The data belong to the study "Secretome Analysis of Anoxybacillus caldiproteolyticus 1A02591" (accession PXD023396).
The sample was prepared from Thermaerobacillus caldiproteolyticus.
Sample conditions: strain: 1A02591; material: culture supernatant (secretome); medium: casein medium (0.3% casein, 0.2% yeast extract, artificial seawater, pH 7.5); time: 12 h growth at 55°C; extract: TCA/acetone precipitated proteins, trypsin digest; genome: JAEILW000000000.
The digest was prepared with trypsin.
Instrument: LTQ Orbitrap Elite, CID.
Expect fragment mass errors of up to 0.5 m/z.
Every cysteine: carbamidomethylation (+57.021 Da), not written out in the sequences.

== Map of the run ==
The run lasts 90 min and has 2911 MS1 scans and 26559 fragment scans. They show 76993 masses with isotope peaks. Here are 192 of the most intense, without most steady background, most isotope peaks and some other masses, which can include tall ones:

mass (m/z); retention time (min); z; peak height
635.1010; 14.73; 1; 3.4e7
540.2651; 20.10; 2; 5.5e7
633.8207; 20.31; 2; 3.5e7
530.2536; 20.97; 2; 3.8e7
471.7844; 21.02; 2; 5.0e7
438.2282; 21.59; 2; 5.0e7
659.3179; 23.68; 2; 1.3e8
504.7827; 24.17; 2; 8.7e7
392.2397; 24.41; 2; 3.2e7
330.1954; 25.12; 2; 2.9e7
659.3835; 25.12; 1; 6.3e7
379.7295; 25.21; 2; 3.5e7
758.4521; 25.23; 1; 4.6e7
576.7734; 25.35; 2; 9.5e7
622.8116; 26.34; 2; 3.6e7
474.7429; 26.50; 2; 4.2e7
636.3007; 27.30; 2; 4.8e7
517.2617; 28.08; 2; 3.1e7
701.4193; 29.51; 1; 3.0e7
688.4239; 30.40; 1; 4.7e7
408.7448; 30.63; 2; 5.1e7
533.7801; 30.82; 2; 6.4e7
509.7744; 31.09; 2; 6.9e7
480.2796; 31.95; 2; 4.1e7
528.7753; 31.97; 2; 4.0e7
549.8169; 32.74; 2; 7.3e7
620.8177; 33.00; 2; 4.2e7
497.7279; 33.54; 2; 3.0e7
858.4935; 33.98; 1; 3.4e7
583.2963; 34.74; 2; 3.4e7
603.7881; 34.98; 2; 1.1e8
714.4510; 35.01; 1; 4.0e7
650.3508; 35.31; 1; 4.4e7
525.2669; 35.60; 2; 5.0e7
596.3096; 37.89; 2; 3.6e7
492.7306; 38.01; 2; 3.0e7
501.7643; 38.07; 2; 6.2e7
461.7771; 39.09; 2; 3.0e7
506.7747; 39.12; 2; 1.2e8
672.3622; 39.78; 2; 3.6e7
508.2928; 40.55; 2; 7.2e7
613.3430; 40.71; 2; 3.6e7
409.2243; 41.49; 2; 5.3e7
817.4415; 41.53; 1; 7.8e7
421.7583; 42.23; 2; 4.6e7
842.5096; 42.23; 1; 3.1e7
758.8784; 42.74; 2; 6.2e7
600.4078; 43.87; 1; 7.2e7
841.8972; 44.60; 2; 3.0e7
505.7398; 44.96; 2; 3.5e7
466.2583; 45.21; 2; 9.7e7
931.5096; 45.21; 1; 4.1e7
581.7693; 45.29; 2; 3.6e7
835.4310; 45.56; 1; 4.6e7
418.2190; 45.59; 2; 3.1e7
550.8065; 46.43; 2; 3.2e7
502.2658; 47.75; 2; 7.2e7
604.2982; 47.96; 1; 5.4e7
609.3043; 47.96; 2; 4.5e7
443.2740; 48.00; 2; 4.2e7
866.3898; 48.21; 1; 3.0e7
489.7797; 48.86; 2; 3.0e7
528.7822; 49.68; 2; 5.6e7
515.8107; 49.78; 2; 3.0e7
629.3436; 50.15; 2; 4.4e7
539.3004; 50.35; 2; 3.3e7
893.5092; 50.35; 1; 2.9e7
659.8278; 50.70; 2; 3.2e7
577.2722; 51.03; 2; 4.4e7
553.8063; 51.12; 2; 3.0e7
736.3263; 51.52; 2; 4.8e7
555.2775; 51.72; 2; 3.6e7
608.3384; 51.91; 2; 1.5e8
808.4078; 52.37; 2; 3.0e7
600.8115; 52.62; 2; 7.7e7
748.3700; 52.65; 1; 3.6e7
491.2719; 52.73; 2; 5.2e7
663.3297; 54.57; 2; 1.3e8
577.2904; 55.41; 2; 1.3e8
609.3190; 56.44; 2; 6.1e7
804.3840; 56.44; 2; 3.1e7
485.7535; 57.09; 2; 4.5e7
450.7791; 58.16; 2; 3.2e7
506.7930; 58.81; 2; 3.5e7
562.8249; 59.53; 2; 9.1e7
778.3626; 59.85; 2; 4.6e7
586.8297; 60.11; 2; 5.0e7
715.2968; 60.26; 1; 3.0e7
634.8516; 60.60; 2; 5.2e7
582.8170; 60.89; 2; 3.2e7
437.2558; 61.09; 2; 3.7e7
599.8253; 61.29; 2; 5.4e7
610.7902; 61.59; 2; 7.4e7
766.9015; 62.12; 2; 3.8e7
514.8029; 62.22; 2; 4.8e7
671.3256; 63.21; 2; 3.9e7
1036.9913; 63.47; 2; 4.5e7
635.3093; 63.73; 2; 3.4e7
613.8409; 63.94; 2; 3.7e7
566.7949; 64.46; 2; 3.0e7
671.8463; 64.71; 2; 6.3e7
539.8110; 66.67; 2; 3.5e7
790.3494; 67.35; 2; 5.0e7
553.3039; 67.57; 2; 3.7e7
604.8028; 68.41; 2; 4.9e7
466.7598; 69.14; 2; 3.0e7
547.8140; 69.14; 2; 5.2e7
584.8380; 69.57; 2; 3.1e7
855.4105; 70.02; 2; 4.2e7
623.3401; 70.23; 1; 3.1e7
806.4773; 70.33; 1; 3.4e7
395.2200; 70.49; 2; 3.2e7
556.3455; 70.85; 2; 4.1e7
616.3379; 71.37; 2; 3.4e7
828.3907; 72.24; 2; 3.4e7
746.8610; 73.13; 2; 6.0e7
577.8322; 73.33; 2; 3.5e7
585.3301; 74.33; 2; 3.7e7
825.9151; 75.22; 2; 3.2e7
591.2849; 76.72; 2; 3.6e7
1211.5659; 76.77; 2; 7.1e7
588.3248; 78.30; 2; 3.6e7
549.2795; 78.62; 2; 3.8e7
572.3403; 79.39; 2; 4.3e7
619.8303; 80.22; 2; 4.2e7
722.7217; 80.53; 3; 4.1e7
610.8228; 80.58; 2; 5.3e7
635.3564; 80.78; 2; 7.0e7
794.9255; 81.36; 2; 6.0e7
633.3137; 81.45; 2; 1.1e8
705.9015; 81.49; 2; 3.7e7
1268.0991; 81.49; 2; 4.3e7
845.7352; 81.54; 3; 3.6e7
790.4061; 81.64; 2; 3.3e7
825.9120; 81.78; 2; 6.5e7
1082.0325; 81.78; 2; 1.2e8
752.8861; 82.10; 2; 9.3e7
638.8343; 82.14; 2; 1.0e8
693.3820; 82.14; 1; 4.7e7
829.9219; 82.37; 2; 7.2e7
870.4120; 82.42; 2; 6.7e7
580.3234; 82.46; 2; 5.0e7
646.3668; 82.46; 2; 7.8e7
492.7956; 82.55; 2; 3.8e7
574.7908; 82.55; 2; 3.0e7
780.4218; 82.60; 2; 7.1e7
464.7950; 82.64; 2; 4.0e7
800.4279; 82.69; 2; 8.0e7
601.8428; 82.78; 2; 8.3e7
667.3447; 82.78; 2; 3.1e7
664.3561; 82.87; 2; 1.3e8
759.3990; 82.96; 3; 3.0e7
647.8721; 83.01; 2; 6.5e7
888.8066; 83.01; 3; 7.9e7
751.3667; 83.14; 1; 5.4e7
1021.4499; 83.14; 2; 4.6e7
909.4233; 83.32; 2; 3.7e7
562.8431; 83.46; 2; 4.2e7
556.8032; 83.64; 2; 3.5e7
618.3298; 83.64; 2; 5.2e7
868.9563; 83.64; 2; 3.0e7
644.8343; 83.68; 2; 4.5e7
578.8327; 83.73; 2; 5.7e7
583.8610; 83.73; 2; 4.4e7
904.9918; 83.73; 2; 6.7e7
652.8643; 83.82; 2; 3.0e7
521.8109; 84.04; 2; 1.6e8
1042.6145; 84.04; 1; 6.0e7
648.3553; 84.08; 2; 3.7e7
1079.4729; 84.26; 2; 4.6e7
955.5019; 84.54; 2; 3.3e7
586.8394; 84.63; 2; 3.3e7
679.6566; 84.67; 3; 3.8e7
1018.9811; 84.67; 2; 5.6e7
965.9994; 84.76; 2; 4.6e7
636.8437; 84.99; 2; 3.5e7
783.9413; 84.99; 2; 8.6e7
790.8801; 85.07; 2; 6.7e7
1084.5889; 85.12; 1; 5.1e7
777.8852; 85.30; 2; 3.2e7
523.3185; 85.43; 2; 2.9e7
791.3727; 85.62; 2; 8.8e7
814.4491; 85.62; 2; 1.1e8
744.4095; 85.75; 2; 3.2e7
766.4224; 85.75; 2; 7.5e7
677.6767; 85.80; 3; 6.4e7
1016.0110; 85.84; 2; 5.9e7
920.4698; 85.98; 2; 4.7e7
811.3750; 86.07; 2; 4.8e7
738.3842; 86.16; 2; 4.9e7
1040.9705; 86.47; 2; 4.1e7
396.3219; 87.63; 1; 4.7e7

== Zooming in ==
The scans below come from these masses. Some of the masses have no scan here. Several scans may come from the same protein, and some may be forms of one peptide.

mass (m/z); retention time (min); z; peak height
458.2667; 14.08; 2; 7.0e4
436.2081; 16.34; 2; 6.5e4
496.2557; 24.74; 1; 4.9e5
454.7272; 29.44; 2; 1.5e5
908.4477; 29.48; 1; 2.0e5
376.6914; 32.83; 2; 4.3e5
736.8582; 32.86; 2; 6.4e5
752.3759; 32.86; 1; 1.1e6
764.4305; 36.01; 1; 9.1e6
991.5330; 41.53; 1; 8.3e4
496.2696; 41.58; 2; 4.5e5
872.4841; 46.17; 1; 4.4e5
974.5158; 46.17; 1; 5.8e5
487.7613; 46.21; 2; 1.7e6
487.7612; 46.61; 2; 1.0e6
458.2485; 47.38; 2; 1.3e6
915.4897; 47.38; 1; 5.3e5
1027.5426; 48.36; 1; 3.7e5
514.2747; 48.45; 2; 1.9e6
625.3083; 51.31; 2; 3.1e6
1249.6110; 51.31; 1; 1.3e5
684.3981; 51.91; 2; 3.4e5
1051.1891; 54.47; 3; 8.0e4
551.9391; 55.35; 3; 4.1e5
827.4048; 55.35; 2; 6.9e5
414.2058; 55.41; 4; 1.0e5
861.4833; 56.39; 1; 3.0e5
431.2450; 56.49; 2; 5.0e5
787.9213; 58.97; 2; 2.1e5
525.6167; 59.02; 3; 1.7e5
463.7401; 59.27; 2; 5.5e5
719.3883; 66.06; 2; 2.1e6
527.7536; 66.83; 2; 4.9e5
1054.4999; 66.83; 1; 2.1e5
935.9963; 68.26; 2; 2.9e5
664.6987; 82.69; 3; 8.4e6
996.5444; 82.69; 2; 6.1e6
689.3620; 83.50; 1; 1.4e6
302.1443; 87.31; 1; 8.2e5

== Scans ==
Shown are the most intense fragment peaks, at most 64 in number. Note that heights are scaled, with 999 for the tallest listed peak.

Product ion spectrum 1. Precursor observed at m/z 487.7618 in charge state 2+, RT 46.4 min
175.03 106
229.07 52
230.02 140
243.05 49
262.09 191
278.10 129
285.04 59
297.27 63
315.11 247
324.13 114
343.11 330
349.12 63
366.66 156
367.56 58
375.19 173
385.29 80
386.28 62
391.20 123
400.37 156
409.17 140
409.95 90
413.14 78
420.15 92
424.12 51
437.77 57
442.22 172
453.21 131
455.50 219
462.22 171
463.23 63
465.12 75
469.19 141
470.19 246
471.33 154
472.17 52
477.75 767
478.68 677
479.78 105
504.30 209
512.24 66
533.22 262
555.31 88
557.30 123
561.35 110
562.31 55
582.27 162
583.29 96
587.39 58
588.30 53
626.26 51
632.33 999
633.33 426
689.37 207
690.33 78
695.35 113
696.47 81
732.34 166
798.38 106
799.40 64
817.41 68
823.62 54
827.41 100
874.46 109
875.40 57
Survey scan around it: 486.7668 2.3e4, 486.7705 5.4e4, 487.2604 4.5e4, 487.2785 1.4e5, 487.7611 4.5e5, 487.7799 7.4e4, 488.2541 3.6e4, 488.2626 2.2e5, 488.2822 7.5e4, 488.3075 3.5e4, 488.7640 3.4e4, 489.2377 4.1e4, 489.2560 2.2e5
Assignments: 175.03 is y1 +R, 262.09 is y2 +S, 375.19 is y3 +I, 504.30 is y4 +E, 633.33 is y5 +E, 732.34 is y6 +V, 366.66 is y6++, 243.05 is b2 +EI, 827.41 is y7-H2O, 324.13 is b3-H2O, 453.21 is b4-H2O, 582.27 is b5-H2O, 695.35 is b6-H2O
Top hit: EIVEEISR
Certainty: 90%
Runners-up: DGGIVIADSK [5%]

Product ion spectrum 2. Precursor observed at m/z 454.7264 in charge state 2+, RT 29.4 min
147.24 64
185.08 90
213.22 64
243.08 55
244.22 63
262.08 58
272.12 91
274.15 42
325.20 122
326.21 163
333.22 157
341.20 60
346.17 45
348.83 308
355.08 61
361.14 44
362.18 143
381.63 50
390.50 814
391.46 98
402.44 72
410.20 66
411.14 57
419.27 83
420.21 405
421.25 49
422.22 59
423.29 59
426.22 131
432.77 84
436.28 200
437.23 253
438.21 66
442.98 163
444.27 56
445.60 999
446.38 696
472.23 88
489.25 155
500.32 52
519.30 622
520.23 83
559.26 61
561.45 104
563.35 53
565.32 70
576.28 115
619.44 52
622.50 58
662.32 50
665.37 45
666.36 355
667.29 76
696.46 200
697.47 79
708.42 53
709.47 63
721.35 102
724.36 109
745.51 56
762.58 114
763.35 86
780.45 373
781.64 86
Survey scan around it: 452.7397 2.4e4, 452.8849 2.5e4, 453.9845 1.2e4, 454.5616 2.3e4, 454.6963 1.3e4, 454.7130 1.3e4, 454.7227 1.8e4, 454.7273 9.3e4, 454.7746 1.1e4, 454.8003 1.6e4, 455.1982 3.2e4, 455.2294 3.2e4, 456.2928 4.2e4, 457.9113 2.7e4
Assignments: 147.24 is y1 +K, 333.22 is y3 +GE, 420.21 is y4 +S, 519.30 is y5 +V, 666.36 is y6 +F, 780.45 is y7 +N, 426.22 is y8++ +A, 243.08 is b3 +GAN, 489.25 is b5 +FV, 576.28 is b6 +S, 472.23 is b5-NH3, 559.26 is b6-NH3, 362.18 is a4, 445.60 is p-H2O++, 421.25 is y4 M+1, 520.23 is y5 M+1, 667.29 is y6 M+1, 781.64 is y7 M+1
Top hit: GANFVSGEK
Certainty: 98%

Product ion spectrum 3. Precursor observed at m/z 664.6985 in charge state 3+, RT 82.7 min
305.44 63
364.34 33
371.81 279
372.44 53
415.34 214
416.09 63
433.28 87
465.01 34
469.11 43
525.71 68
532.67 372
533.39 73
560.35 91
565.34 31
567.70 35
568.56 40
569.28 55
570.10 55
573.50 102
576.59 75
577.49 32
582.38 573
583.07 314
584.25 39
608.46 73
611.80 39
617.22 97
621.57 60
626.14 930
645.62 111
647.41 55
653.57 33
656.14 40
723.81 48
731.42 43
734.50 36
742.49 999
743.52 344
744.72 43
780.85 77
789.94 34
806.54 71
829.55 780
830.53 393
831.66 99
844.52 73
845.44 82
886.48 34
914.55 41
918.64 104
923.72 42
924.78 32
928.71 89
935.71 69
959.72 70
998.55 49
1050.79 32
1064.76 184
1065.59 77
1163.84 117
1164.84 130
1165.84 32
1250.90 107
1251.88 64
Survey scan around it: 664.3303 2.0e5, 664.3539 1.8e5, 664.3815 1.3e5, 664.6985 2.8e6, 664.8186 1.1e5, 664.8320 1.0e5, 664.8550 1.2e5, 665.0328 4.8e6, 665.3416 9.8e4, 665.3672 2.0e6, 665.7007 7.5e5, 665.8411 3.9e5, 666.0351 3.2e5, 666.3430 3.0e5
Assignments: 305.44 is y3 +SAK, 433.28 is y4 +Q, 532.67 is y5 +V, 645.62 is y6 +L, 742.49 is y7 +P, 371.81 is y7++, 829.55 is y8 +S, 928.71 is y9 +V, 465.01 is y9++, 364.34 is b3 +LIH, 608.46 is b5 +PF, 935.71 is b8 +PTE, 1064.76 is b9 +E, 1163.84 is b10 +V, 582.38 is b10++, 1250.90 is b11 +S, 626.14 is b11++, 780.85 is b14++ +PLV, 923.72 is b17++ +QSA, 573.50 is b10-H2O++, 617.22 is b11-H2O++, 415.34 is y4-H2O or y8++, 743.52 is y7 M+1, 830.53 is y8 M+1, 1065.59 is b9 M+1, 1251.88 is b11 M+1
Top hit: LIHPFPTEEVSPLVQSAK
Certainty: 99%

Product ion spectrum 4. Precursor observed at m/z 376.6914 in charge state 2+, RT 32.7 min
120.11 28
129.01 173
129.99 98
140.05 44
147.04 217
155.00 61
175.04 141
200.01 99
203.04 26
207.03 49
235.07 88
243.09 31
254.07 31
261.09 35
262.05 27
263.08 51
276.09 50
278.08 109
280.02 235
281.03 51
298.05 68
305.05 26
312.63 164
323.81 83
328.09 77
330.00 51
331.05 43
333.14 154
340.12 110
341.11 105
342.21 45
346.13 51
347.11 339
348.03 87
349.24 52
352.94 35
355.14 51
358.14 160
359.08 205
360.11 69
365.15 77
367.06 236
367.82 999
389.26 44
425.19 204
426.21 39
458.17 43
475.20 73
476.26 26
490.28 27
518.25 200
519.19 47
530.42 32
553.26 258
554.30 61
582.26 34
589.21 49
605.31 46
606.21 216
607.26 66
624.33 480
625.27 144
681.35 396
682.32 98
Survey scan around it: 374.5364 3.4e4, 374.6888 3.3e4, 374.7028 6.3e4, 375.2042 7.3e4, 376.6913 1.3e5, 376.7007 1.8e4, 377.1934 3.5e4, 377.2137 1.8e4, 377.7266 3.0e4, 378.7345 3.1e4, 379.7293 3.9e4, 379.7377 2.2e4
Assignments: 147.04 is y1 +K, 278.08 is y2 +M, 425.19 is y3 +F, 553.26 is y4 +Q, 624.33 is y5 +A, 312.63 is y5++, 681.35 is y6 +G, 129.01 is b2 +AG, 200.01 is b3 +A, 328.09 is b4 +Q, 475.20 is b5 +F, 606.21 is b6 +M, 261.09 is y2-NH3, 458.17 is b5-NH3, 589.21 is b6-NH3, 367.82 is p-H2O++, 120.11 is immonium F, 426.21 is y3 M+1, 476.26 is b5 M+1, 554.30 is y4 M+1, 625.27 is y5 M+1, 682.32 is y6 M+1
Top hit: AGAQFMK
Certainty: 99%

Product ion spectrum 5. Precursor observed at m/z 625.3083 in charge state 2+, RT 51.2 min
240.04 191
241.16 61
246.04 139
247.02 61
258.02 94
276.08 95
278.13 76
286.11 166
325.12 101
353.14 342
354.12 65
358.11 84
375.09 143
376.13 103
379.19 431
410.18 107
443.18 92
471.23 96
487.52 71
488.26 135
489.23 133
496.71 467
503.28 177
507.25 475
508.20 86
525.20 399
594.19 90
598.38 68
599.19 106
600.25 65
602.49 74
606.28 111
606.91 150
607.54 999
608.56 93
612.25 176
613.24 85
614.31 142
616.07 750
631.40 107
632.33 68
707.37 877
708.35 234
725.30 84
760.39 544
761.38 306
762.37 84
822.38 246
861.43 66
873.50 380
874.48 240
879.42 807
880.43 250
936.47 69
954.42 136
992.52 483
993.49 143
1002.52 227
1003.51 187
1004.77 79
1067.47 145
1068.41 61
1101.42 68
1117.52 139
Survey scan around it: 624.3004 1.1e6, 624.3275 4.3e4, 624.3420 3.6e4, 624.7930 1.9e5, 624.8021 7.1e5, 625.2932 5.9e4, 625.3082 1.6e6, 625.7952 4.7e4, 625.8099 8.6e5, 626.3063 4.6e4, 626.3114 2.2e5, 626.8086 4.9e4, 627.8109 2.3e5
Assignments: 278.13 is y2 +MK, 379.19 is y3 +T, 507.25 is y4 +Q, 707.37 is y6 +SI, 822.38 is y7 +D, 879.42 is y8 +G, 992.52 is y9 +L, 496.71 is y9++, 258.02 is b2 +EQ, 861.43 is y8-H2O, 240.04 is b2-H2O, 353.14 is b3-H2O, 410.18 is b4-H2O, 525.20 is b5-H2O, 612.25 is b6-H2O, 725.30 is b7-H2O, 954.42 is b9-H2O, 616.07 is p-H2O++, 508.20 is y4 M+1, 708.35 is y6 M+1, 880.43 is y8 M+1, 993.49 is y9 M+1
Top hit: EQLGDSIQTMK
Certainty: 99%

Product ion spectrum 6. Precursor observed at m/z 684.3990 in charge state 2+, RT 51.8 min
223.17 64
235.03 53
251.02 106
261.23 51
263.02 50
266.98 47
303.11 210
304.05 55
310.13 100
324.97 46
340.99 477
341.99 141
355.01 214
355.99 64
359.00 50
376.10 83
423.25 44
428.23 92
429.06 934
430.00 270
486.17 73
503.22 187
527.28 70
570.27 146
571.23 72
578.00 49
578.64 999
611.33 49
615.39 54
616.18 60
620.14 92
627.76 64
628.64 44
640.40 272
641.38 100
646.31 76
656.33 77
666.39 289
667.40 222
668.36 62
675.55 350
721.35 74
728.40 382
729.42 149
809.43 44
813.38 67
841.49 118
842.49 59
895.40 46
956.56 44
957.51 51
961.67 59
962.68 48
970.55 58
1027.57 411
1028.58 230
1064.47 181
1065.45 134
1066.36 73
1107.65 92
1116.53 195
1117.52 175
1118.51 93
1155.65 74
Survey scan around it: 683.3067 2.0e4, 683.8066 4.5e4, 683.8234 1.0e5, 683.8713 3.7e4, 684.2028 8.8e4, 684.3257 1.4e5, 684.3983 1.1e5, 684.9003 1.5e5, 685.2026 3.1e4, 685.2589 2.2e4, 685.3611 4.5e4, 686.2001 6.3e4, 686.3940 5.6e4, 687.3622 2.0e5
Assignments: 261.23 is y2 +NK, 503.22 is y4 +LE, 728.40 is y6 +PQ, 841.49 is y7 +L, 970.55 is y8 +E, 1027.57 is y9 +G, 1155.65 is y10 +K, 578.64 is y10++, 527.28 is b5, 640.40 is b6 +L, 1107.65 is b10, 961.67 is b9-NH3, 675.55 is p-H2O++, 641.38 is b6 M+1, 729.42 is y6 M+1, 842.49 is y7 M+1, 1028.58 is y9 M+1
Top hit: LVKGELPQLENK
Certainty: 99%

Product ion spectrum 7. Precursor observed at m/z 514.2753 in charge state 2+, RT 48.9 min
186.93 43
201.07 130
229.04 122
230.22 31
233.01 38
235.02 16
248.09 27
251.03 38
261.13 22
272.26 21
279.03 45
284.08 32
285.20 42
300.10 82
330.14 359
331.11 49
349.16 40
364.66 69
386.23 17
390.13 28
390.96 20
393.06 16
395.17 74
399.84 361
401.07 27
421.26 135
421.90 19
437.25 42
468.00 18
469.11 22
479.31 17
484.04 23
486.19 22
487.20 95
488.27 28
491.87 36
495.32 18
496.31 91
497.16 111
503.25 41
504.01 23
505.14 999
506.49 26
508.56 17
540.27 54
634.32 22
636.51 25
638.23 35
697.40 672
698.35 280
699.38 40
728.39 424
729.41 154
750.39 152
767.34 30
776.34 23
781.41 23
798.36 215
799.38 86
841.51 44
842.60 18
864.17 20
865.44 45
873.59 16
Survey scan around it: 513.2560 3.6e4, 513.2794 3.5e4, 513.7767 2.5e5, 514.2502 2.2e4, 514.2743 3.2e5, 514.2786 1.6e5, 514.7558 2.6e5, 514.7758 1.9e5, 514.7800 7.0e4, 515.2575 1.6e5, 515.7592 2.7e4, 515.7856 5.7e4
Against scan 6, this peptide measures about 340.25 Da lighter. The peaks in common include that scan's y2, y4, y6 and y7. Shifted by that mass: that scan's b5 to 186.93 (b2 here), b6 to 300.10 (b3 here), b10 to 767.34 (b7 here).
Assignments: 261.13 is y2 +NK, 390.13 is y3 +E, 503.25 is y4 +L, 728.39 is y6 +PQ, 841.51 is y7 +L, 421.26 is y7++, 186.93 is b2 +GE, 300.10 is b3 +L, 638.23 is b6 +PQL, 767.34 is b7 +E, 750.39 is b7-NH3, 272.26 is a3, 497.16 is a5, 505.14 is p-H2O++, 729.41 is y6 M+1, 842.60 is y7 M+1
Top hit: GELPQLENK
Certainty: 99%

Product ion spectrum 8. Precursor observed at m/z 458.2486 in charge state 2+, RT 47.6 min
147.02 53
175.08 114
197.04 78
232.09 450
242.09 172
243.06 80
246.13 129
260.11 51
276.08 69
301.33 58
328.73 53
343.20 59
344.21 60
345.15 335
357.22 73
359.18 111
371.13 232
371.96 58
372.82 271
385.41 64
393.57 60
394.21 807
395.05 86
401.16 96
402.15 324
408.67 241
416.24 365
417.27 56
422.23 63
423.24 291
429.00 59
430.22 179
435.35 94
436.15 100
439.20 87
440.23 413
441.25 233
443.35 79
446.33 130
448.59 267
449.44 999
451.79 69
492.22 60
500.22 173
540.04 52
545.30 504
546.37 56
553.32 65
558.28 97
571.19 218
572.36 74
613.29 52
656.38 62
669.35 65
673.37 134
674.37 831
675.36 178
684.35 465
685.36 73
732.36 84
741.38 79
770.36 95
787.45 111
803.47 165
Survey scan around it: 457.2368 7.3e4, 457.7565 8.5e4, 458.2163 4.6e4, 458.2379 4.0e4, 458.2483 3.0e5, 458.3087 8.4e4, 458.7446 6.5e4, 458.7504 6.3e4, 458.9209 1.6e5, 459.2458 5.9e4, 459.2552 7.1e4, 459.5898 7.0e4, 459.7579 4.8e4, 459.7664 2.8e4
Assignments: 175.08 is y1 +R, 232.09 is y2 +G, 345.15 is y3 +I, 416.24 is y4 +A, 545.30 is y5 +E, 674.37 is y6 +E, 787.45 is y7 +I, 394.21 is y7++, 242.09 is b3 +GAI, 371.13 is b4 +E, 500.22 is b5 +E, 571.19 is b6 +A, 684.35 is b7 +I, 741.38 is b8 +G, 770.36 is y7-NH3, 553.32 is b6-H2O, 343.20 is a4, 449.44 is p-H2O++, 371.96 is b4 M+1, 417.27 is y4 M+1, 546.37 is y5 M+1, 572.36 is b6 M+1, 675.36 is y6 M+1, 685.36 is b7 M+1
Top hit: GAIEEAIGR
Certainty: 99%

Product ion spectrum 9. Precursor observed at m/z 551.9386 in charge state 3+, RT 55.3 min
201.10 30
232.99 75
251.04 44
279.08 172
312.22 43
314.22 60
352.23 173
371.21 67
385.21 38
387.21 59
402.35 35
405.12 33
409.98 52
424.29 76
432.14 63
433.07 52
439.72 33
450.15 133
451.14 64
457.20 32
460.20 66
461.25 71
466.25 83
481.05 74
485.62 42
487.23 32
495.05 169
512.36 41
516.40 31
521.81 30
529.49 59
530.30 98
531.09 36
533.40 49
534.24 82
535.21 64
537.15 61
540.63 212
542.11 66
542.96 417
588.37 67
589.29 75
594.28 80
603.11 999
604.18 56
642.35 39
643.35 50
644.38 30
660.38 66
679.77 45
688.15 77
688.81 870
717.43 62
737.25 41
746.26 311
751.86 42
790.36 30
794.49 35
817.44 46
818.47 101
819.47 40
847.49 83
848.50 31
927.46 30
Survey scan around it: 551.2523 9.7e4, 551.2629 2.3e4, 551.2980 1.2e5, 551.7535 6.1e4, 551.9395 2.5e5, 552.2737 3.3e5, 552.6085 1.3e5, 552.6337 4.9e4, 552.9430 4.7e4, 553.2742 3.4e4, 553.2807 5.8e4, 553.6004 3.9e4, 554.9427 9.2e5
Assignments: 385.21 is y3 +HTK, 847.49 is y7, 424.29 is y7++, 603.11 is y10++ +PFL, 688.81 is y12++ +GN, 746.26 is y13++ +D, 279.08 is b2 +YD, 450.15 is b4 +GN, 466.25 is y4-H2O, 432.14 is b4-H2O, 530.30 is b5-NH3, 251.04 is a2, 594.28 is y10-NH3++ or y10-H2O++, 848.50 is y7 M+1
Top hit: YDGNPFLPHEVHTK
Certainty: 90%

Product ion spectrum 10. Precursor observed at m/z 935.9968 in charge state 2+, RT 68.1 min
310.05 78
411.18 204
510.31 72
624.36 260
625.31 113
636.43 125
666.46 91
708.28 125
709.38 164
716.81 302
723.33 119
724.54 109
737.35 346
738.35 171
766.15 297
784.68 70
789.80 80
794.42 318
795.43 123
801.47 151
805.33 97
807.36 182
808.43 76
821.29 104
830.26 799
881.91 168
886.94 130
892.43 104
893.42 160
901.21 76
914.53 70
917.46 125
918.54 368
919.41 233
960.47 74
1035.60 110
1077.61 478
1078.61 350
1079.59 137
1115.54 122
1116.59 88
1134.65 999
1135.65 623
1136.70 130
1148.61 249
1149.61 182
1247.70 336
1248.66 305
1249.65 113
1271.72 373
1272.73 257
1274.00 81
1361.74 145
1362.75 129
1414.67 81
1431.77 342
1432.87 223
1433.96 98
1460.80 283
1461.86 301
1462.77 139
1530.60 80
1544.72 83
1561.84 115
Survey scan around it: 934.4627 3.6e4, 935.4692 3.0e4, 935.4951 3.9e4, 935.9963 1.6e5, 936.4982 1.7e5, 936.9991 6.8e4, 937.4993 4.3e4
Assignments: 310.05 is y2 +YK, 411.18 is y3 +T, 510.31 is y4 +V, 624.36 is y5 +N, 723.33 is y6 +V, 893.42 is y8 +GL, 1077.61 is y10 +PS, 1134.65 is y11 +G, 1271.72 is y12 +H, 636.43 is y12++, 1431.77 is y13 +C, 716.81 is y13++, 766.15 is y14++ +V, 801.47 is y15++ +A, 830.26 is y16++ +G, 886.94 is y17++ +I, 737.35 is b7, 794.42 is b8 +G, 1035.60 is b11 +PSG, 1148.61 is b12 +L, 1247.70 is b13 +V, 1361.74 is b14 +N, 1460.80 is b15 +V, 1561.84 is b16 +T, 1414.67 is y13-NH3, 960.47 is b10-H2O, 1544.72 is b16-NH3, 709.38 is a7, 625.31 is y5 M+1, 738.35 is b7 M+1, 795.43 is b8 M+1, 1078.61 is y10 M+1, 1135.65 is y11 M+1, 1149.61 is b12 M+1, 1248.66 is b13 M+1, 1272.73 is y12 M+1, 1362.75 is b14 M+1, 1432.87 is y13 M+1, 1461.86 is b15 M+1
Top hit: VIGAVCHGPSGLVNVTYK
Certainty: 99%

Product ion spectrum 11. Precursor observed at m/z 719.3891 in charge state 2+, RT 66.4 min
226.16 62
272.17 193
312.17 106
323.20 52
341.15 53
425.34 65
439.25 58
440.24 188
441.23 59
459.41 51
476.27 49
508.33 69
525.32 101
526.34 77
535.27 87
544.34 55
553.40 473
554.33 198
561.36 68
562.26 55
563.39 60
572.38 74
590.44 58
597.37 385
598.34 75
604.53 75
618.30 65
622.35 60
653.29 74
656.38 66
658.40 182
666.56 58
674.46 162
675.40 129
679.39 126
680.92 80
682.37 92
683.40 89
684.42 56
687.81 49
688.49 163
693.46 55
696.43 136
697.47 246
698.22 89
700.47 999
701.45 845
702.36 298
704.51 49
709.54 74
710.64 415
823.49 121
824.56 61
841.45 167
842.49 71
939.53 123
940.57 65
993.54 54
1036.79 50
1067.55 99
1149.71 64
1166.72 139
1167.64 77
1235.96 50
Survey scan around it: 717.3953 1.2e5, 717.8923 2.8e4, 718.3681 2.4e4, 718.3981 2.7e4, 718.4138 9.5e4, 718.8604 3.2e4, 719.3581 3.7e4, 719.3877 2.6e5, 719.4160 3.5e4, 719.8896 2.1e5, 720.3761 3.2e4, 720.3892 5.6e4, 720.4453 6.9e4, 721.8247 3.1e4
Assignments: 272.17 is y2 +PR, 597.37 is y5 +PLD, 696.43 is y6 +V, 939.53 is y9 +GGE, 1067.55 is y10 +Q, 841.45 is b9, 1166.72 is b12 +PLD, 679.39 is y6-NH3, 525.32 is y10-H2O++, 823.49 is b9-H2O, 1149.71 is b12-NH3, 710.64 is p-H2O++, 598.34 is y5 M+1, 842.49 is b9 M+1, 940.57 is y9 M+1, 1167.64 is b12 M+1
Top hit: VASIQGGEVPLDPR
Certainty: 90%

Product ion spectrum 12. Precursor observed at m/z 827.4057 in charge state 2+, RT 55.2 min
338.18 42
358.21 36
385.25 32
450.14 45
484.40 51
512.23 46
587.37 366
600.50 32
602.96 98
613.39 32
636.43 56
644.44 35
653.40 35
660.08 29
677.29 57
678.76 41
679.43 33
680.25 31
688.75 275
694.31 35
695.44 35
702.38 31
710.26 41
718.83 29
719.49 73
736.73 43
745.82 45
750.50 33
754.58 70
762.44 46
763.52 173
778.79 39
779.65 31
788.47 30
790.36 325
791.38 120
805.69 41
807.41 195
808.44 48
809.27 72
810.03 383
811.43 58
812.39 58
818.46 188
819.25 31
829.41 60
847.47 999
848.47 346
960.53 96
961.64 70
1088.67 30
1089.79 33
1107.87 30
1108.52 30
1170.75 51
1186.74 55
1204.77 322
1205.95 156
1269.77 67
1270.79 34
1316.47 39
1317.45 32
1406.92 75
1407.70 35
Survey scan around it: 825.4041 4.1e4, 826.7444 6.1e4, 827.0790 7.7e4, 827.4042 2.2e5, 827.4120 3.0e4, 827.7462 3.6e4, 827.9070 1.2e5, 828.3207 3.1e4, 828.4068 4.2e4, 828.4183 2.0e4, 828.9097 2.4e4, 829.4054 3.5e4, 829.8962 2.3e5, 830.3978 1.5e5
The same neutral mass as scan 9, at another charge and at about the same time. Recurring here: that scan's b4, y3, y7, y10++ and y12++.
Assignments: 385.25 is y3 +HTK, 484.40 is y4 +V, 613.39 is y5 +E, 750.50 is y6 +H, 847.47 is y7 +P, 960.53 is y8 +L, 1204.77 is y10 +PF, 602.96 is y10++, 660.08 is y11++ +N, 688.75 is y12++ +G, 450.14 is b4, 694.31 is b6 +PF, 807.41 is b7 +L, 1170.75 is b10 +PHE, 1269.77 is b11 +V, 829.41 is y7-H2O, 1089.79 is y9-H2O, 1186.74 is y10-H2O, 677.29 is b6-NH3, 790.36 is b7-NH3, 818.46 is p-H2O++, 791.38 is b7-NH3 M+1, 808.44 is b7 M+1, 848.47 is y7 M+1, 961.64 is y8 M+1, 1205.95 is y10 M+1, 1270.79 is b11 M+1
Top hit: YDGNPFLPHEVHTK
Certainty: 99%

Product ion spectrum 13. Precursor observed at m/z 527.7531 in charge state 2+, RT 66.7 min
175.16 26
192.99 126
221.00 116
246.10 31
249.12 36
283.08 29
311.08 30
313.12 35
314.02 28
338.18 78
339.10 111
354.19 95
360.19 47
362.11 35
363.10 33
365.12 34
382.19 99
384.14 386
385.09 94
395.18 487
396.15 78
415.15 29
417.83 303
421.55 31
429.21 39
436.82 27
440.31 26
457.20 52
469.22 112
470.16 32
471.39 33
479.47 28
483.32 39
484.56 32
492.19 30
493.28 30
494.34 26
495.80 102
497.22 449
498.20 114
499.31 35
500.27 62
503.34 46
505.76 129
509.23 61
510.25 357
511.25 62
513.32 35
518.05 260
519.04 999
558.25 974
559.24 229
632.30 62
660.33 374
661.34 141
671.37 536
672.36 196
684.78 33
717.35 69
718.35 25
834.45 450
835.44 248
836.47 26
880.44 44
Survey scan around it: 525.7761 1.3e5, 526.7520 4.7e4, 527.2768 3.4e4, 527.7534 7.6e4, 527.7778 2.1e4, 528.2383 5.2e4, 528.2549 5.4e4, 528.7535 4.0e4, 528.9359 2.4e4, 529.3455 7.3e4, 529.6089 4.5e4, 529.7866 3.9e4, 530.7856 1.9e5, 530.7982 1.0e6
Assignments: 175.16 is y1 +R, 338.18 is y2 +Y, 395.18 is y3 +G, 558.25 is y4 +Y, 671.37 is y5 +L, 834.45 is y6 +Y, 417.83 is y6++, 221.00 is b2 +GY, 384.14 is b3 +Y, 497.22 is b4 +L, 660.33 is b5 +Y, 717.35 is b6 +G, 880.44 is b7 +Y, 192.99 is a2, 469.22 is a4, 632.30 is a5, 519.04 is p-H2O++, 385.09 is b3 M+1, 396.15 is y3 M+1, 498.20 is b4 M+1, 559.24 is y4 M+1, 661.34 is b5 M+1, 672.36 is y5 M+1, 718.35 is b6 M+1, 835.44 is y6 M+1
Top hit: GYYLYGYR
Certainty: 99%

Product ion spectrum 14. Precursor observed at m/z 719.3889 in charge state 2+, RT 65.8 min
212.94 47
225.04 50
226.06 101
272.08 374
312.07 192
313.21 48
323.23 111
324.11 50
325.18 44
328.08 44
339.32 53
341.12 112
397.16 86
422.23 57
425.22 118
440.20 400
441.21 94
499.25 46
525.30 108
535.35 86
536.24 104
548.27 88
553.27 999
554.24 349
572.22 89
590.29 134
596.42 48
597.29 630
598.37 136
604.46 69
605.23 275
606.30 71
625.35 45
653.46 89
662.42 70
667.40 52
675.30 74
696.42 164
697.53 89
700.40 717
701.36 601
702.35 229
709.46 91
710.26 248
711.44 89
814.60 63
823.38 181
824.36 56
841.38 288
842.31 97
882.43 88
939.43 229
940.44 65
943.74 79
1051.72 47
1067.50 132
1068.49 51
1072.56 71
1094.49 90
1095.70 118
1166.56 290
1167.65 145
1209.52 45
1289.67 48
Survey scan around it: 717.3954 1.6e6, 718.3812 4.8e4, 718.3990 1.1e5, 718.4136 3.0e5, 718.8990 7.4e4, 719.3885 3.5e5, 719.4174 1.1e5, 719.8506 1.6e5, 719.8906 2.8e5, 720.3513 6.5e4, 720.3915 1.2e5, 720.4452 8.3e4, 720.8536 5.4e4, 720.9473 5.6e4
Same precursor as scan 11. Shared peaks include scan 11's b9, b12, y2, y5, y6, y9 and y10.
Assignments: 272.08 is y2 +PR, 597.29 is y5 +PLD, 696.42 is y6 +V, 882.43 is y8 +GE, 939.43 is y9 +G, 1067.50 is y10 +Q, 499.25 is b5, 841.38 is b9, 1051.72 is b11 +PL, 1166.56 is b12 +D, 525.30 is y10-H2O++, 625.35 is y12-H2O++, 823.38 is b9-H2O, 710.26 is p-H2O++, 598.37 is y5 M+1, 697.53 is y6 M+1, 842.31 is b9 M+1, 940.44 is y9 M+1, 1068.49 is y10 M+1, 1167.65 is b12 M+1
Top hit: VASIQGGEVPLDPR
Certainty: 98%

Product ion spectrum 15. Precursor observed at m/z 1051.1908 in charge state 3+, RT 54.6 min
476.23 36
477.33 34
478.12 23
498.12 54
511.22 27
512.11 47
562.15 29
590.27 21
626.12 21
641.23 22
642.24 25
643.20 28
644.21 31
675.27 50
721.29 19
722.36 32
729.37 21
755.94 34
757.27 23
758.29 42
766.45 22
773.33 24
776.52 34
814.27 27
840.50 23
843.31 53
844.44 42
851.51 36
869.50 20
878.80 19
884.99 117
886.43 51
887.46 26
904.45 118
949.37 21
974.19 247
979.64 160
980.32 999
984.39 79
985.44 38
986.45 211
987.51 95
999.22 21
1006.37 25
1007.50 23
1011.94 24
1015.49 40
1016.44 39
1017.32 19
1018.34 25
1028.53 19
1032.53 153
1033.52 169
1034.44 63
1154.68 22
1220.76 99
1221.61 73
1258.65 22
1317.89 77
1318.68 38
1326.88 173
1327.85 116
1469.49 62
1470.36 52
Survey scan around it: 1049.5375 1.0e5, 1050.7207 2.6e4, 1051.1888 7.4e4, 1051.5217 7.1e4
Assignments: 843.31 is y8, 1028.53 is y10 +GK, 1258.65 is y12 +ET, 1220.76 is y23++, 1326.88 is y25++ +PN(deam), 884.99 is y25+++, 1469.49 is y28++ +PGM, 729.37 is y7-NH3, 974.19 is y28-H2O+++ or y28-NH3+++
Top hit: VLPGMPN(deam)GIHHVTGVEHDETGKPSEVAANR selected as M+2
Certainty: 85%

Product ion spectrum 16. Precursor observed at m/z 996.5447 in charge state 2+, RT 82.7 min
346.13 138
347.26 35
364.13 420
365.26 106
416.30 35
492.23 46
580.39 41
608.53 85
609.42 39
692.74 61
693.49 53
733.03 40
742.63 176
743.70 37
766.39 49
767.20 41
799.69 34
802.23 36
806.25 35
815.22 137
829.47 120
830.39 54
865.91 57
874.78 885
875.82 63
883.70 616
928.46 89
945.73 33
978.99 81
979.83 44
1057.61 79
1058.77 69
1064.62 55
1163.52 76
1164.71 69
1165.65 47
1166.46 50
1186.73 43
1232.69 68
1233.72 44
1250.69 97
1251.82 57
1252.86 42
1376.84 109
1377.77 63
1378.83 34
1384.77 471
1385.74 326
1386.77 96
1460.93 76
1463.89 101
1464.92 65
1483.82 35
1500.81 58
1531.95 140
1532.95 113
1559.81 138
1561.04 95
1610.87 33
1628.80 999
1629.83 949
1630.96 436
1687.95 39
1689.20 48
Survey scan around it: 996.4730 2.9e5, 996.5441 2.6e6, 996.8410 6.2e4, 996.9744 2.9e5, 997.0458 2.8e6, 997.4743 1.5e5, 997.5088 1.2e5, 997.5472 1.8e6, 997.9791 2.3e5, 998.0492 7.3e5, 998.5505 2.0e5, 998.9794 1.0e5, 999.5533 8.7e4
Same neutral mass as scan 3, at another charge and at about the same time. Shared peaks include scan 3's b3, b5, b9, b10, b11, y7, y8 and y9.
Assignments: 742.63 is y7, 829.47 is y8 +S, 928.46 is y9 +V, 1057.61 is y10 +E, 1186.73 is y11 +E, 1384.77 is y13 +PT, 1531.95 is y14 +F, 766.39 is y14++, 1628.80 is y15 +P, 815.22 is y15++, 883.70 is y16++ +H, 364.13 is b3 +LIH, 608.53 is b5 +PF, 1064.62 is b9, 1163.52 is b10 +V, 1250.69 is b11 +S, 1460.93 is b13 +PL, 1559.81 is b14 +V, 1687.95 is b15 +Q, 416.30 is y4-NH3, 1610.87 is y15-H2O, 874.78 is y16-H2O++, 346.13 is b3-H2O, 1232.69 is b11-H2O, 580.39 is a5, 365.26 is b3 M+1, 609.42 is b5 M+1, 743.70 is y7 M+1, 830.39 is y8 M+1, 1164.71 is b10 M+1, 1233.72 is b11-H2O M+1, 1251.82 is b11 M+1, 1385.74 is y13 M+1, 1532.95 is y14 M+1, 1629.83 is y15 M+1
Top hit: LIHPFPTEEVSPLVQSAK
Certainty: 99%

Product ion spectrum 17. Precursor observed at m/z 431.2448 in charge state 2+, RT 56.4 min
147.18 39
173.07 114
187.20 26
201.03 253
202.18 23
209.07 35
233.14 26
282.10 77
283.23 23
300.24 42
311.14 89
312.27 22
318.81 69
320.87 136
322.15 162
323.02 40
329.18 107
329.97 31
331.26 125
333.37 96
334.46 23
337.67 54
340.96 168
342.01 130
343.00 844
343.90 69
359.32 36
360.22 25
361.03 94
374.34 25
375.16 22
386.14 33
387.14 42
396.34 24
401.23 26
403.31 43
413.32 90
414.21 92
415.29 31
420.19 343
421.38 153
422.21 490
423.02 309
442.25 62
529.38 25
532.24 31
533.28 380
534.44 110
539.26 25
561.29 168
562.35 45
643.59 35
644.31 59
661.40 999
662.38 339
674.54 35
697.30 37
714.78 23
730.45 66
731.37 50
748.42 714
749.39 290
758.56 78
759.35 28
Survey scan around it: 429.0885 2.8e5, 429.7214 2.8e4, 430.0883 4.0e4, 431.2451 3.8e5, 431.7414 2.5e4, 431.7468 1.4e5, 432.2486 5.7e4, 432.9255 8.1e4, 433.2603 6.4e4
Assignments: 147.18 is y1 +K, 333.37 is y2 +W, 420.19 is y3 +S, 533.28 is y4 +L, 661.40 is y5 +Q, 331.26 is y5++, 748.42 is y6 +S, 201.03 is b2 +IS, 329.18 is b3 +Q, 442.25 is b4 +L, 529.38 is b5 +S, 644.31 is y5-NH3, 322.15 is y5-H2O++, 730.45 is y6-H2O, 311.14 is b3-H2O, 697.30 is b6-H2O, 173.07 is a2, 422.21 is p-H2O++, 534.44 is y4 M+1, 662.38 is y5 M+1, 749.39 is y6 M+1
Top hit: ISQLSWK
Certainty: 99%

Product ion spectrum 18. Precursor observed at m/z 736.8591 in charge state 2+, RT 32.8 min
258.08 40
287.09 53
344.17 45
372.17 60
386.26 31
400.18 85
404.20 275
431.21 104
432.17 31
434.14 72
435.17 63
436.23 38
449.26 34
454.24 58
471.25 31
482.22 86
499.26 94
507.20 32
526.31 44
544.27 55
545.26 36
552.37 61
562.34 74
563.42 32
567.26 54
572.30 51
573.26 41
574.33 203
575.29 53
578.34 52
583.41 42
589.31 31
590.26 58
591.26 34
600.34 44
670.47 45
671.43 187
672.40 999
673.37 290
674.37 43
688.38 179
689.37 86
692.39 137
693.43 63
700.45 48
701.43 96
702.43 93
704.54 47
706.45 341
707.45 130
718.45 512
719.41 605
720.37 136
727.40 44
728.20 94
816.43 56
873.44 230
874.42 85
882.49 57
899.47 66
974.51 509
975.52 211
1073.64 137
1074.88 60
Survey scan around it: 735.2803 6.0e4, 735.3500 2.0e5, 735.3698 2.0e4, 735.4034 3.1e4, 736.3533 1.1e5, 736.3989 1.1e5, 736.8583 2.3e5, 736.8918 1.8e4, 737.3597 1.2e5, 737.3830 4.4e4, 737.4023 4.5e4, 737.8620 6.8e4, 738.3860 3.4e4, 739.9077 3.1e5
Assignments: 574.33 is y5, 688.38 is y6 +N, 816.43 is y7 +Q, 873.44 is y8 +G, 974.51 is y9 +T, 1073.64 is y10 +V, 287.09 is b3 +DGN, 400.18 is b4 +L, 499.26 is b5 +V, 600.34 is b6 +T, 899.47 is b9 +GQN, 671.43 is y6-NH3, 482.22 is b5-NH3, 583.41 is b6-NH3, 882.49 is b9-NH3, 372.17 is a4, 471.25 is a5, 572.30 is a6, 728.20 is p-H2O++, 575.29 is y5 M+1, 689.37 is y6 M+1, 874.42 is y8 M+1, 975.52 is y9 M+1
Top hit: DGNLVTGQNPQSSR
Certainty: 99%

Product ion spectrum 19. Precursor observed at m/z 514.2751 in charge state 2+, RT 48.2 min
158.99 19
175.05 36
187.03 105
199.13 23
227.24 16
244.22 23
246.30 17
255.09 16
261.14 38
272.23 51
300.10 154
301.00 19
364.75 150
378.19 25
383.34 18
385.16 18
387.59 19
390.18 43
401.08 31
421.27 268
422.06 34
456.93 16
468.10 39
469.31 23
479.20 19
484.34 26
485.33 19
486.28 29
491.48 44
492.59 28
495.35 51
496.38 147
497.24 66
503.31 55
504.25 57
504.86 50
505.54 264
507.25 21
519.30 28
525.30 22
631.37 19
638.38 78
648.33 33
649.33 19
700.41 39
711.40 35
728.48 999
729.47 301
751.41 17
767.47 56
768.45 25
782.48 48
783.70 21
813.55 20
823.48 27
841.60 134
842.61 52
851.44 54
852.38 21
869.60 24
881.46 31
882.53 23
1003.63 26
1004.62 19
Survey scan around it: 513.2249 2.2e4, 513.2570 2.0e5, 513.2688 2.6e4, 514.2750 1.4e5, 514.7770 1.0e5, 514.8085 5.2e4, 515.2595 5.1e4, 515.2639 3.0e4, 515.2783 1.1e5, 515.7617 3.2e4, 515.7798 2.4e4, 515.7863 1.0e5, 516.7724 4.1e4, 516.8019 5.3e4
The same precursor as scan 7. The peaks in common include scan 7's b6, b7, y2, y3, y4, y6, y7 and y7++.
Assignments: 261.14 is y2 +NK, 390.18 is y3 +E, 503.31 is y4 +L, 728.48 is y6 +PQ, 364.75 is y6++, 841.60 is y7 +L, 421.27 is y7++, 187.03 is b2 +GE, 300.10 is b3 +L, 525.30 is b5 +PQ, 638.38 is b6 +L, 767.47 is b7 +E, 881.46 is b8 +N, 244.22 is y2-NH3, 711.40 is y6-NH3, 823.48 is y7-H2O, 507.25 is b5-H2O, 272.23 is a3, 505.54 is p-H2O++, 729.47 is y6 M+1, 768.45 is b7 M+1, 842.61 is y7 M+1
Top hit: GELPQLENK
Certainty: 99%

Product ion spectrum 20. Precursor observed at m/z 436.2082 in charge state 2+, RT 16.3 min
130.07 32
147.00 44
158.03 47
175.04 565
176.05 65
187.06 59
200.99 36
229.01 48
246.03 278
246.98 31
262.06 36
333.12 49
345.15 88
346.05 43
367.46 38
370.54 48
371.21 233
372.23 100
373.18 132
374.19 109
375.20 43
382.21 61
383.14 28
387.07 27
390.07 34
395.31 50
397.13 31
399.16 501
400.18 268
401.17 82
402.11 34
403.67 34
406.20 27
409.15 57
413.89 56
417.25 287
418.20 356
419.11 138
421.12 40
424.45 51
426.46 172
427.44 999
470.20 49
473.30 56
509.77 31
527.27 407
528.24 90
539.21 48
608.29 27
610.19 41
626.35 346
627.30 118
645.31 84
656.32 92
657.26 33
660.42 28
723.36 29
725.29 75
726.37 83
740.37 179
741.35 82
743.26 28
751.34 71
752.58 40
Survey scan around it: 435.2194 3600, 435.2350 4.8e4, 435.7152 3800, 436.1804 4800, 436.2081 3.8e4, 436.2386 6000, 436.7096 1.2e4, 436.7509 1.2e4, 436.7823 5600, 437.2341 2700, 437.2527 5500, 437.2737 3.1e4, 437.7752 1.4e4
Assignments: 262.06 is y2 +DK, 333.12 is y3 +A, 470.20 is y4 +H, 527.27 is y5 +G, 626.35 is y6 +V, 740.37 is y7 +N, 246.03 is b2 +MN, 345.15 is b3 +V, 539.21 is b5 +GH, 610.19 is b6 +A, 725.29 is b7 +D, 130.07 is y1-NH3, 608.29 is y6-H2O, 723.36 is y7-NH3, 229.01 is b2-NH3, 427.44 is p-H2O++, 528.24 is y5 M+1, 627.30 is y6 M+1, 741.35 is y7 M+1
Top hit: MNVGHADK
Certainty: 99%

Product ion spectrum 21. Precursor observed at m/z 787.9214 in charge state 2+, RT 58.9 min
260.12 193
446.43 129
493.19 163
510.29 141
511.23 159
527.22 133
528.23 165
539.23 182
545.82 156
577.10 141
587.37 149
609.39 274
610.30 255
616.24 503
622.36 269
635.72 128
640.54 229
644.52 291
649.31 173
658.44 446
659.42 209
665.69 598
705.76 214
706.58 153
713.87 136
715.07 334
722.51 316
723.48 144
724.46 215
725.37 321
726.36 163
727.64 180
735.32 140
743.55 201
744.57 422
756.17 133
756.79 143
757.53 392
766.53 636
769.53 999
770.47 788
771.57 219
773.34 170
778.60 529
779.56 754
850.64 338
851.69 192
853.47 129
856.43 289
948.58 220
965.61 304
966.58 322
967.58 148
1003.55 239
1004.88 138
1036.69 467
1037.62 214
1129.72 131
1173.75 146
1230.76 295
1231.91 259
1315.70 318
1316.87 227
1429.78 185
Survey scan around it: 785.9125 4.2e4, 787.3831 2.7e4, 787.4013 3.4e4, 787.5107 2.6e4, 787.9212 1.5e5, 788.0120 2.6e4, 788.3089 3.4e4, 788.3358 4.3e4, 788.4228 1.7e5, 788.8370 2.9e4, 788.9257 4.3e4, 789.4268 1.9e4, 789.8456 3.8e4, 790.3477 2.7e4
Compared with scan 20, the neutral mass is about 703.43 Da heavier. Shared peaks include scan 20's b5, b6 and b7. Shifted by that mass: scan 20's y2 to 965.61 (y8 here), y3 to 1036.69 (y9 here), y4 to 1173.75 (y10 here), y5 to 1230.76 (y11 here).
Assignments: 260.12 is y2 +LK, 446.43 is y4 +SV, 609.39 is y5 +Y, 722.51 is y6 +I, 850.64 is y7 +K, 965.61 is y8 +D, 1036.69 is y9 +A, 1173.75 is y10 +H, 587.37 is y10++, 1230.76 is y11 +G, 616.24 is y11++, 665.69 is y12++ +V, 539.23 is b5, 610.30 is b6 +A, 725.37 is b7 +D, 853.47 is b8 +K, 966.58 is b9 +I, 1129.72 is b10 +Y, 1315.70 is b12 +SV, 658.44 is b12++, 715.07 is b13++ +L, 511.23 is a5, 948.58 is b9-H2O or y8-NH3, 778.60 is p-H2O++, 723.48 is y6 M+1, 726.36 is b7 M+1, 851.69 is y7 M+1, 967.58 is b9 M+1, 1037.62 is y9 M+1, 1231.91 is y11 M+1, 1316.87 is b12 M+1
Top hit: MNVGHADKIYSVLK
Certainty: 99%

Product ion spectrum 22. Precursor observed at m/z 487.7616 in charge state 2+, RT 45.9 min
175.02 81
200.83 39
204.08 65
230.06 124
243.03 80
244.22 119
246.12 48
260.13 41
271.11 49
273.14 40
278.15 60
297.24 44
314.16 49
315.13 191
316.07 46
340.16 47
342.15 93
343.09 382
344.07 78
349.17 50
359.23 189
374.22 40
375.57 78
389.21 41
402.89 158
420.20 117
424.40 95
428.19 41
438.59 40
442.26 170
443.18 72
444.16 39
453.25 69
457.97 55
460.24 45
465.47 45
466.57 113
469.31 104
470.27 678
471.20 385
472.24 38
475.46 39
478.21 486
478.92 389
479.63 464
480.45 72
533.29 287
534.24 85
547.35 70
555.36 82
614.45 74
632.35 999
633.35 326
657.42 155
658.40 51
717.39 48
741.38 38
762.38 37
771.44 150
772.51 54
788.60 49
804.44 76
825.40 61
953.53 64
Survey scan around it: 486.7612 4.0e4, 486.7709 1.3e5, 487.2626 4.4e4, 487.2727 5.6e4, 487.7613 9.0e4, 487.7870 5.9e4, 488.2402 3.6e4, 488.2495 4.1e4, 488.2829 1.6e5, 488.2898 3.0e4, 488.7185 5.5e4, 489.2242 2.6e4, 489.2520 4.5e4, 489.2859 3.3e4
Assignments: 349.17 is y3 +DSK, 420.20 is y4 +A, 533.29 is y5 +I, 632.35 is y6 +V, 230.06 is b3 +DGG, 343.09 is b4 +I, 442.26 is b5 +V, 555.36 is b6 +I, 741.38 is b8 +AD, 315.13 is a4, 478.92 is p-H2O++, 479.63 is p-NH3++, 534.24 is y5 M+1, 633.35 is y6 M+1
Top hit: DGGIVIADSK
Certainty: 99%

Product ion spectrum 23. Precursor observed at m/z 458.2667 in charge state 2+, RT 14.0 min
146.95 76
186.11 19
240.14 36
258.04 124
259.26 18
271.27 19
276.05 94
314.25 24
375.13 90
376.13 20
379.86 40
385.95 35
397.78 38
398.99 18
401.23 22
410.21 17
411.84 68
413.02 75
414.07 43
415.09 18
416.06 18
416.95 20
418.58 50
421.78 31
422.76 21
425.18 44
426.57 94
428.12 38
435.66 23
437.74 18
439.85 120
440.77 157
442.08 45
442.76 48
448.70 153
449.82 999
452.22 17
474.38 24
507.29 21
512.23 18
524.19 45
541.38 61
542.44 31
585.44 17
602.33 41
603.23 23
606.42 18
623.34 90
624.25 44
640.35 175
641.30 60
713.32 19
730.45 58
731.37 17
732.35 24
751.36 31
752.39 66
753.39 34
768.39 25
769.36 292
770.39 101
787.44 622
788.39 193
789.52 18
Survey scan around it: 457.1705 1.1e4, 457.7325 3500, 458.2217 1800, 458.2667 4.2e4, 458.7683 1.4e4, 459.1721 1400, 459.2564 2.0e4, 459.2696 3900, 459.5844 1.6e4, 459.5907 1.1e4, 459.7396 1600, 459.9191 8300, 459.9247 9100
Assignments: 146.95 is y1 +K, 276.05 is y2 +E, 375.13 is y3 +V, 474.38 is y4 +V, 602.33 is y5 +Q, 730.45 is y6 +Q, 787.44 is y7 +G, 314.25 is b3 +KGQ, 442.08 is b4 +Q, 541.38 is b5 +V, 640.35 is b6 +V, 769.36 is b7 +E, 258.04 is y2-H2O, 425.18 is b4-NH3, 524.19 is b5-NH3, 623.34 is b6-NH3, 751.36 is b7-H2O, 752.39 is b7-NH3, 376.13 is y3 M+1, 624.25 is b6-NH3 M+1, 641.30 is b6 M+1, 731.37 is y6 M+1, 753.39 is b7-NH3 M+1, 770.39 is b7 M+1, 788.39 is y7 M+1
Top hit: KGQQVVEK
Certainty: 99%

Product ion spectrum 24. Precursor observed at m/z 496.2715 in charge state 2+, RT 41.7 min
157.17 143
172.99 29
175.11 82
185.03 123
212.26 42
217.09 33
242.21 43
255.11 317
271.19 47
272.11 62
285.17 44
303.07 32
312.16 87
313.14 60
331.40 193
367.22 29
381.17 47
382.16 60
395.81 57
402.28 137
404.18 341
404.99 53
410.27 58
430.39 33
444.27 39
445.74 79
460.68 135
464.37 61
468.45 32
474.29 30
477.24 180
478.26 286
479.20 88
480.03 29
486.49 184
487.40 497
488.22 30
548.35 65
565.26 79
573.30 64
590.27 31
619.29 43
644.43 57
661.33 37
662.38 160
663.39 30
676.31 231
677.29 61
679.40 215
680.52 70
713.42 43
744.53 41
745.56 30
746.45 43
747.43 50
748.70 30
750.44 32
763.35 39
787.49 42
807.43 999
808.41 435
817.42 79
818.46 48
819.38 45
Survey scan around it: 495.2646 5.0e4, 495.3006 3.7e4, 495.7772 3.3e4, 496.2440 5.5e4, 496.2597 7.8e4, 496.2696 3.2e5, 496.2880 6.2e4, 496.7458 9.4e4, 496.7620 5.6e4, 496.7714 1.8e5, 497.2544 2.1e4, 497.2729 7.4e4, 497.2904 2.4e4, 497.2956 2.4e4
Assignments: 175.11 is y1 +R, 402.28 is y4 +AGV, 565.26 is y5 +Y, 679.40 is y6 +N, 750.44 is y7 +A, 807.43 is y8 +G, 404.18 is y8++, 460.68 is y9++ +I, 185.03 is b2 +AI, 242.21 is b3 +G, 590.27 is b6 +ANY, 661.33 is b7 +A, 817.42 is b9 +GV, 548.35 is y5-NH3, 662.38 is y6-NH3, 410.27 is b5-NH3, 573.30 is b6-NH3, 157.17 is a2, 285.17 is a4, 487.40 is p-H2O++, 663.39 is y6-NH3 M+1, 680.52 is y6 M+1, 808.41 is y8 M+1, 818.46 is b9 M+1
Top hit: AIGANYAGVR
Certainty: 99%

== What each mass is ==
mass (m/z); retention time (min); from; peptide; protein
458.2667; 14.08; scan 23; KGQQVVEK; 2-oxoglutarate ferredoxin oxidoreductase subunit alpha (A0A7V9Z9W7)
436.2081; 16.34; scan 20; MNVGHADK; 2-oxoglutarate ferredoxin oxidoreductase subunit alpha (A0A7V9Z9W7)
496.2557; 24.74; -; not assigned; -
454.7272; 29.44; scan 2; GANFVSGEK; Putative intracellular protease/amidase (A0A7W0BZ44)
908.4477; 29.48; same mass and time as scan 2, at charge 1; GANFVSGEK; Putative intracellular protease/amidase (A0A7W0BZ44)
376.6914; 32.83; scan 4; AGAQFMK; 2-oxoglutarate ferredoxin oxidoreductase subunit alpha (A0A7V9Z9W7)
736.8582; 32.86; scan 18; DGNLVTGQNPQSSR; Putative intracellular protease/amidase (A0A7W0BZ44)
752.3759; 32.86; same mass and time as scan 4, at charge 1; AGAQFMK; 2-oxoglutarate ferredoxin oxidoreductase subunit alpha (A0A7V9Z9W7)
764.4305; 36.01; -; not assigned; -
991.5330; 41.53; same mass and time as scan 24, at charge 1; AIGANYAGVR; 2-oxoglutarate ferredoxin oxidoreductase subunit alpha (A0A7V9Z9W7)
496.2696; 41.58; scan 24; AIGANYAGVR; 2-oxoglutarate ferredoxin oxidoreductase subunit alpha (A0A7V9Z9W7)
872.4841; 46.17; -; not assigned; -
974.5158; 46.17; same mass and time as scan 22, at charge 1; DGGIVIADSK; 2-oxoglutarate ferredoxin oxidoreductase subunit alpha (A0A7V9Z9W7)
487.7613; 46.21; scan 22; DGGIVIADSK; 2-oxoglutarate ferredoxin oxidoreductase subunit alpha (A0A7V9Z9W7)
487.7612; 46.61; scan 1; EIVEEISR; -
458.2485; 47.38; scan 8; GAIEEAIGR; 2-oxoglutarate ferredoxin oxidoreductase subunit alpha (A0A7V9Z9W7)
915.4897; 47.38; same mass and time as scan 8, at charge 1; GAIEEAIGR; 2-oxoglutarate ferredoxin oxidoreductase subunit alpha (A0A7V9Z9W7)
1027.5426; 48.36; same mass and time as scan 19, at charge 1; GELPQLENK; 2-oxoglutarate ferredoxin oxidoreductase subunit alpha (A0A7V9Z9W7)
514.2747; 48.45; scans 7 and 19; GELPQLENK; 2-oxoglutarate ferredoxin oxidoreductase subunit alpha (A0A7V9Z9W7)
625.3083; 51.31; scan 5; EQLGDSIQTMK; 2-oxoglutarate ferredoxin oxidoreductase subunit alpha (A0A7V9Z9W7)
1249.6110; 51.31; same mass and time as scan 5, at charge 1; EQLGDSIQTMK; 2-oxoglutarate ferredoxin oxidoreductase subunit alpha (A0A7V9Z9W7)
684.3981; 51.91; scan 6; LVKGELPQLENK; 2-oxoglutarate ferredoxin oxidoreductase subunit alpha (A0A7V9Z9W7)
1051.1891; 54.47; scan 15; VLPGMPN(deam)GIHHVTGVEHDETGKPSEVAANR selected as M+2; 2-oxoglutarate ferredoxin oxidoreductase subunit alpha (A0A7V9Z9W7)
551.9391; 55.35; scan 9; YDGNPFLPHEVHTK; 2-oxoglutarate ferredoxin oxidoreductase subunit alpha (A0A7V9Z9W7)
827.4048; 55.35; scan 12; YDGNPFLPHEVHTK; 2-oxoglutarate ferredoxin oxidoreductase subunit alpha (A0A7V9Z9W7)
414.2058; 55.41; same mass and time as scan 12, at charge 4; YDGNPFLPHEVHTK; 2-oxoglutarate ferredoxin oxidoreductase subunit alpha (A0A7V9Z9W7)
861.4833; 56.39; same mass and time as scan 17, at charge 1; ISQLSWK; 2-oxoglutarate ferredoxin oxidoreductase subunit alpha (A0A7V9Z9W7)
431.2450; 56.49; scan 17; ISQLSWK; 2-oxoglutarate ferredoxin oxidoreductase subunit alpha (A0A7V9Z9W7)
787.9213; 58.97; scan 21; MNVGHADKIYSVLK; 2-oxoglutarate ferredoxin oxidoreductase subunit alpha (A0A7V9Z9W7)
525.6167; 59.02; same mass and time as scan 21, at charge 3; MNVGHADKIYSVLK; 2-oxoglutarate ferredoxin oxidoreductase subunit alpha (A0A7V9Z9W7)
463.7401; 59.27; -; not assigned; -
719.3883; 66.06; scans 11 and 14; VASIQGGEVPLDPR; Putative intracellular protease/amidase (A0A7W0BZ44)
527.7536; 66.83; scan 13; GYYLYGYR; 2-oxoglutarate ferredoxin oxidoreductase subunit alpha (A0A7V9Z9W7)
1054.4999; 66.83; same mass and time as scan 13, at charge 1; GYYLYGYR; 2-oxoglutarate ferredoxin oxidoreductase subunit alpha (A0A7V9Z9W7)
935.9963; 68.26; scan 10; VIGAVCHGPSGLVNVTYK; Putative intracellular protease/amidase (A0A7W0BZ44)
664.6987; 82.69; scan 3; LIHPFPTEEVSPLVQSAK; 2-oxoglutarate ferredoxin oxidoreductase subunit alpha (A0A7V9Z9W7)
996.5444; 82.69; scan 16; LIHPFPTEEVSPLVQSAK; 2-oxoglutarate ferredoxin oxidoreductase subunit alpha (A0A7V9Z9W7)
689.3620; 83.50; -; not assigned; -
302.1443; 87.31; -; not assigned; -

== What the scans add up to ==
- Scans 2, 10, 11, 14 and 18: 4 peptides of Putative intracellular protease/amidase (HNR31_000496, A0A7W0BZ44, Thermaerobacillus caldiproteolyticus). These scans cover residues 46-59, 123-140, 180-188 and 196-209 of its 224 residues.
- Scans 3, 4, 5, 6, 7, 8, 9, 12, 13, 15, 16, 17, 19, 20, 21, 22, 23 and 24: 15 peptides of 2-oxoglutarate ferredoxin oxidoreductase subunit alpha (HNR31_003389, A0A7V9Z9W7, Thermaerobacillus caldiproteolyticus). These scans cover residues 2-8, 32-39, 88-97, 158-165, 172-189, 258-267, 389-400, 417-446, 487-495, 510-527 and 546-573 of its 579 residues.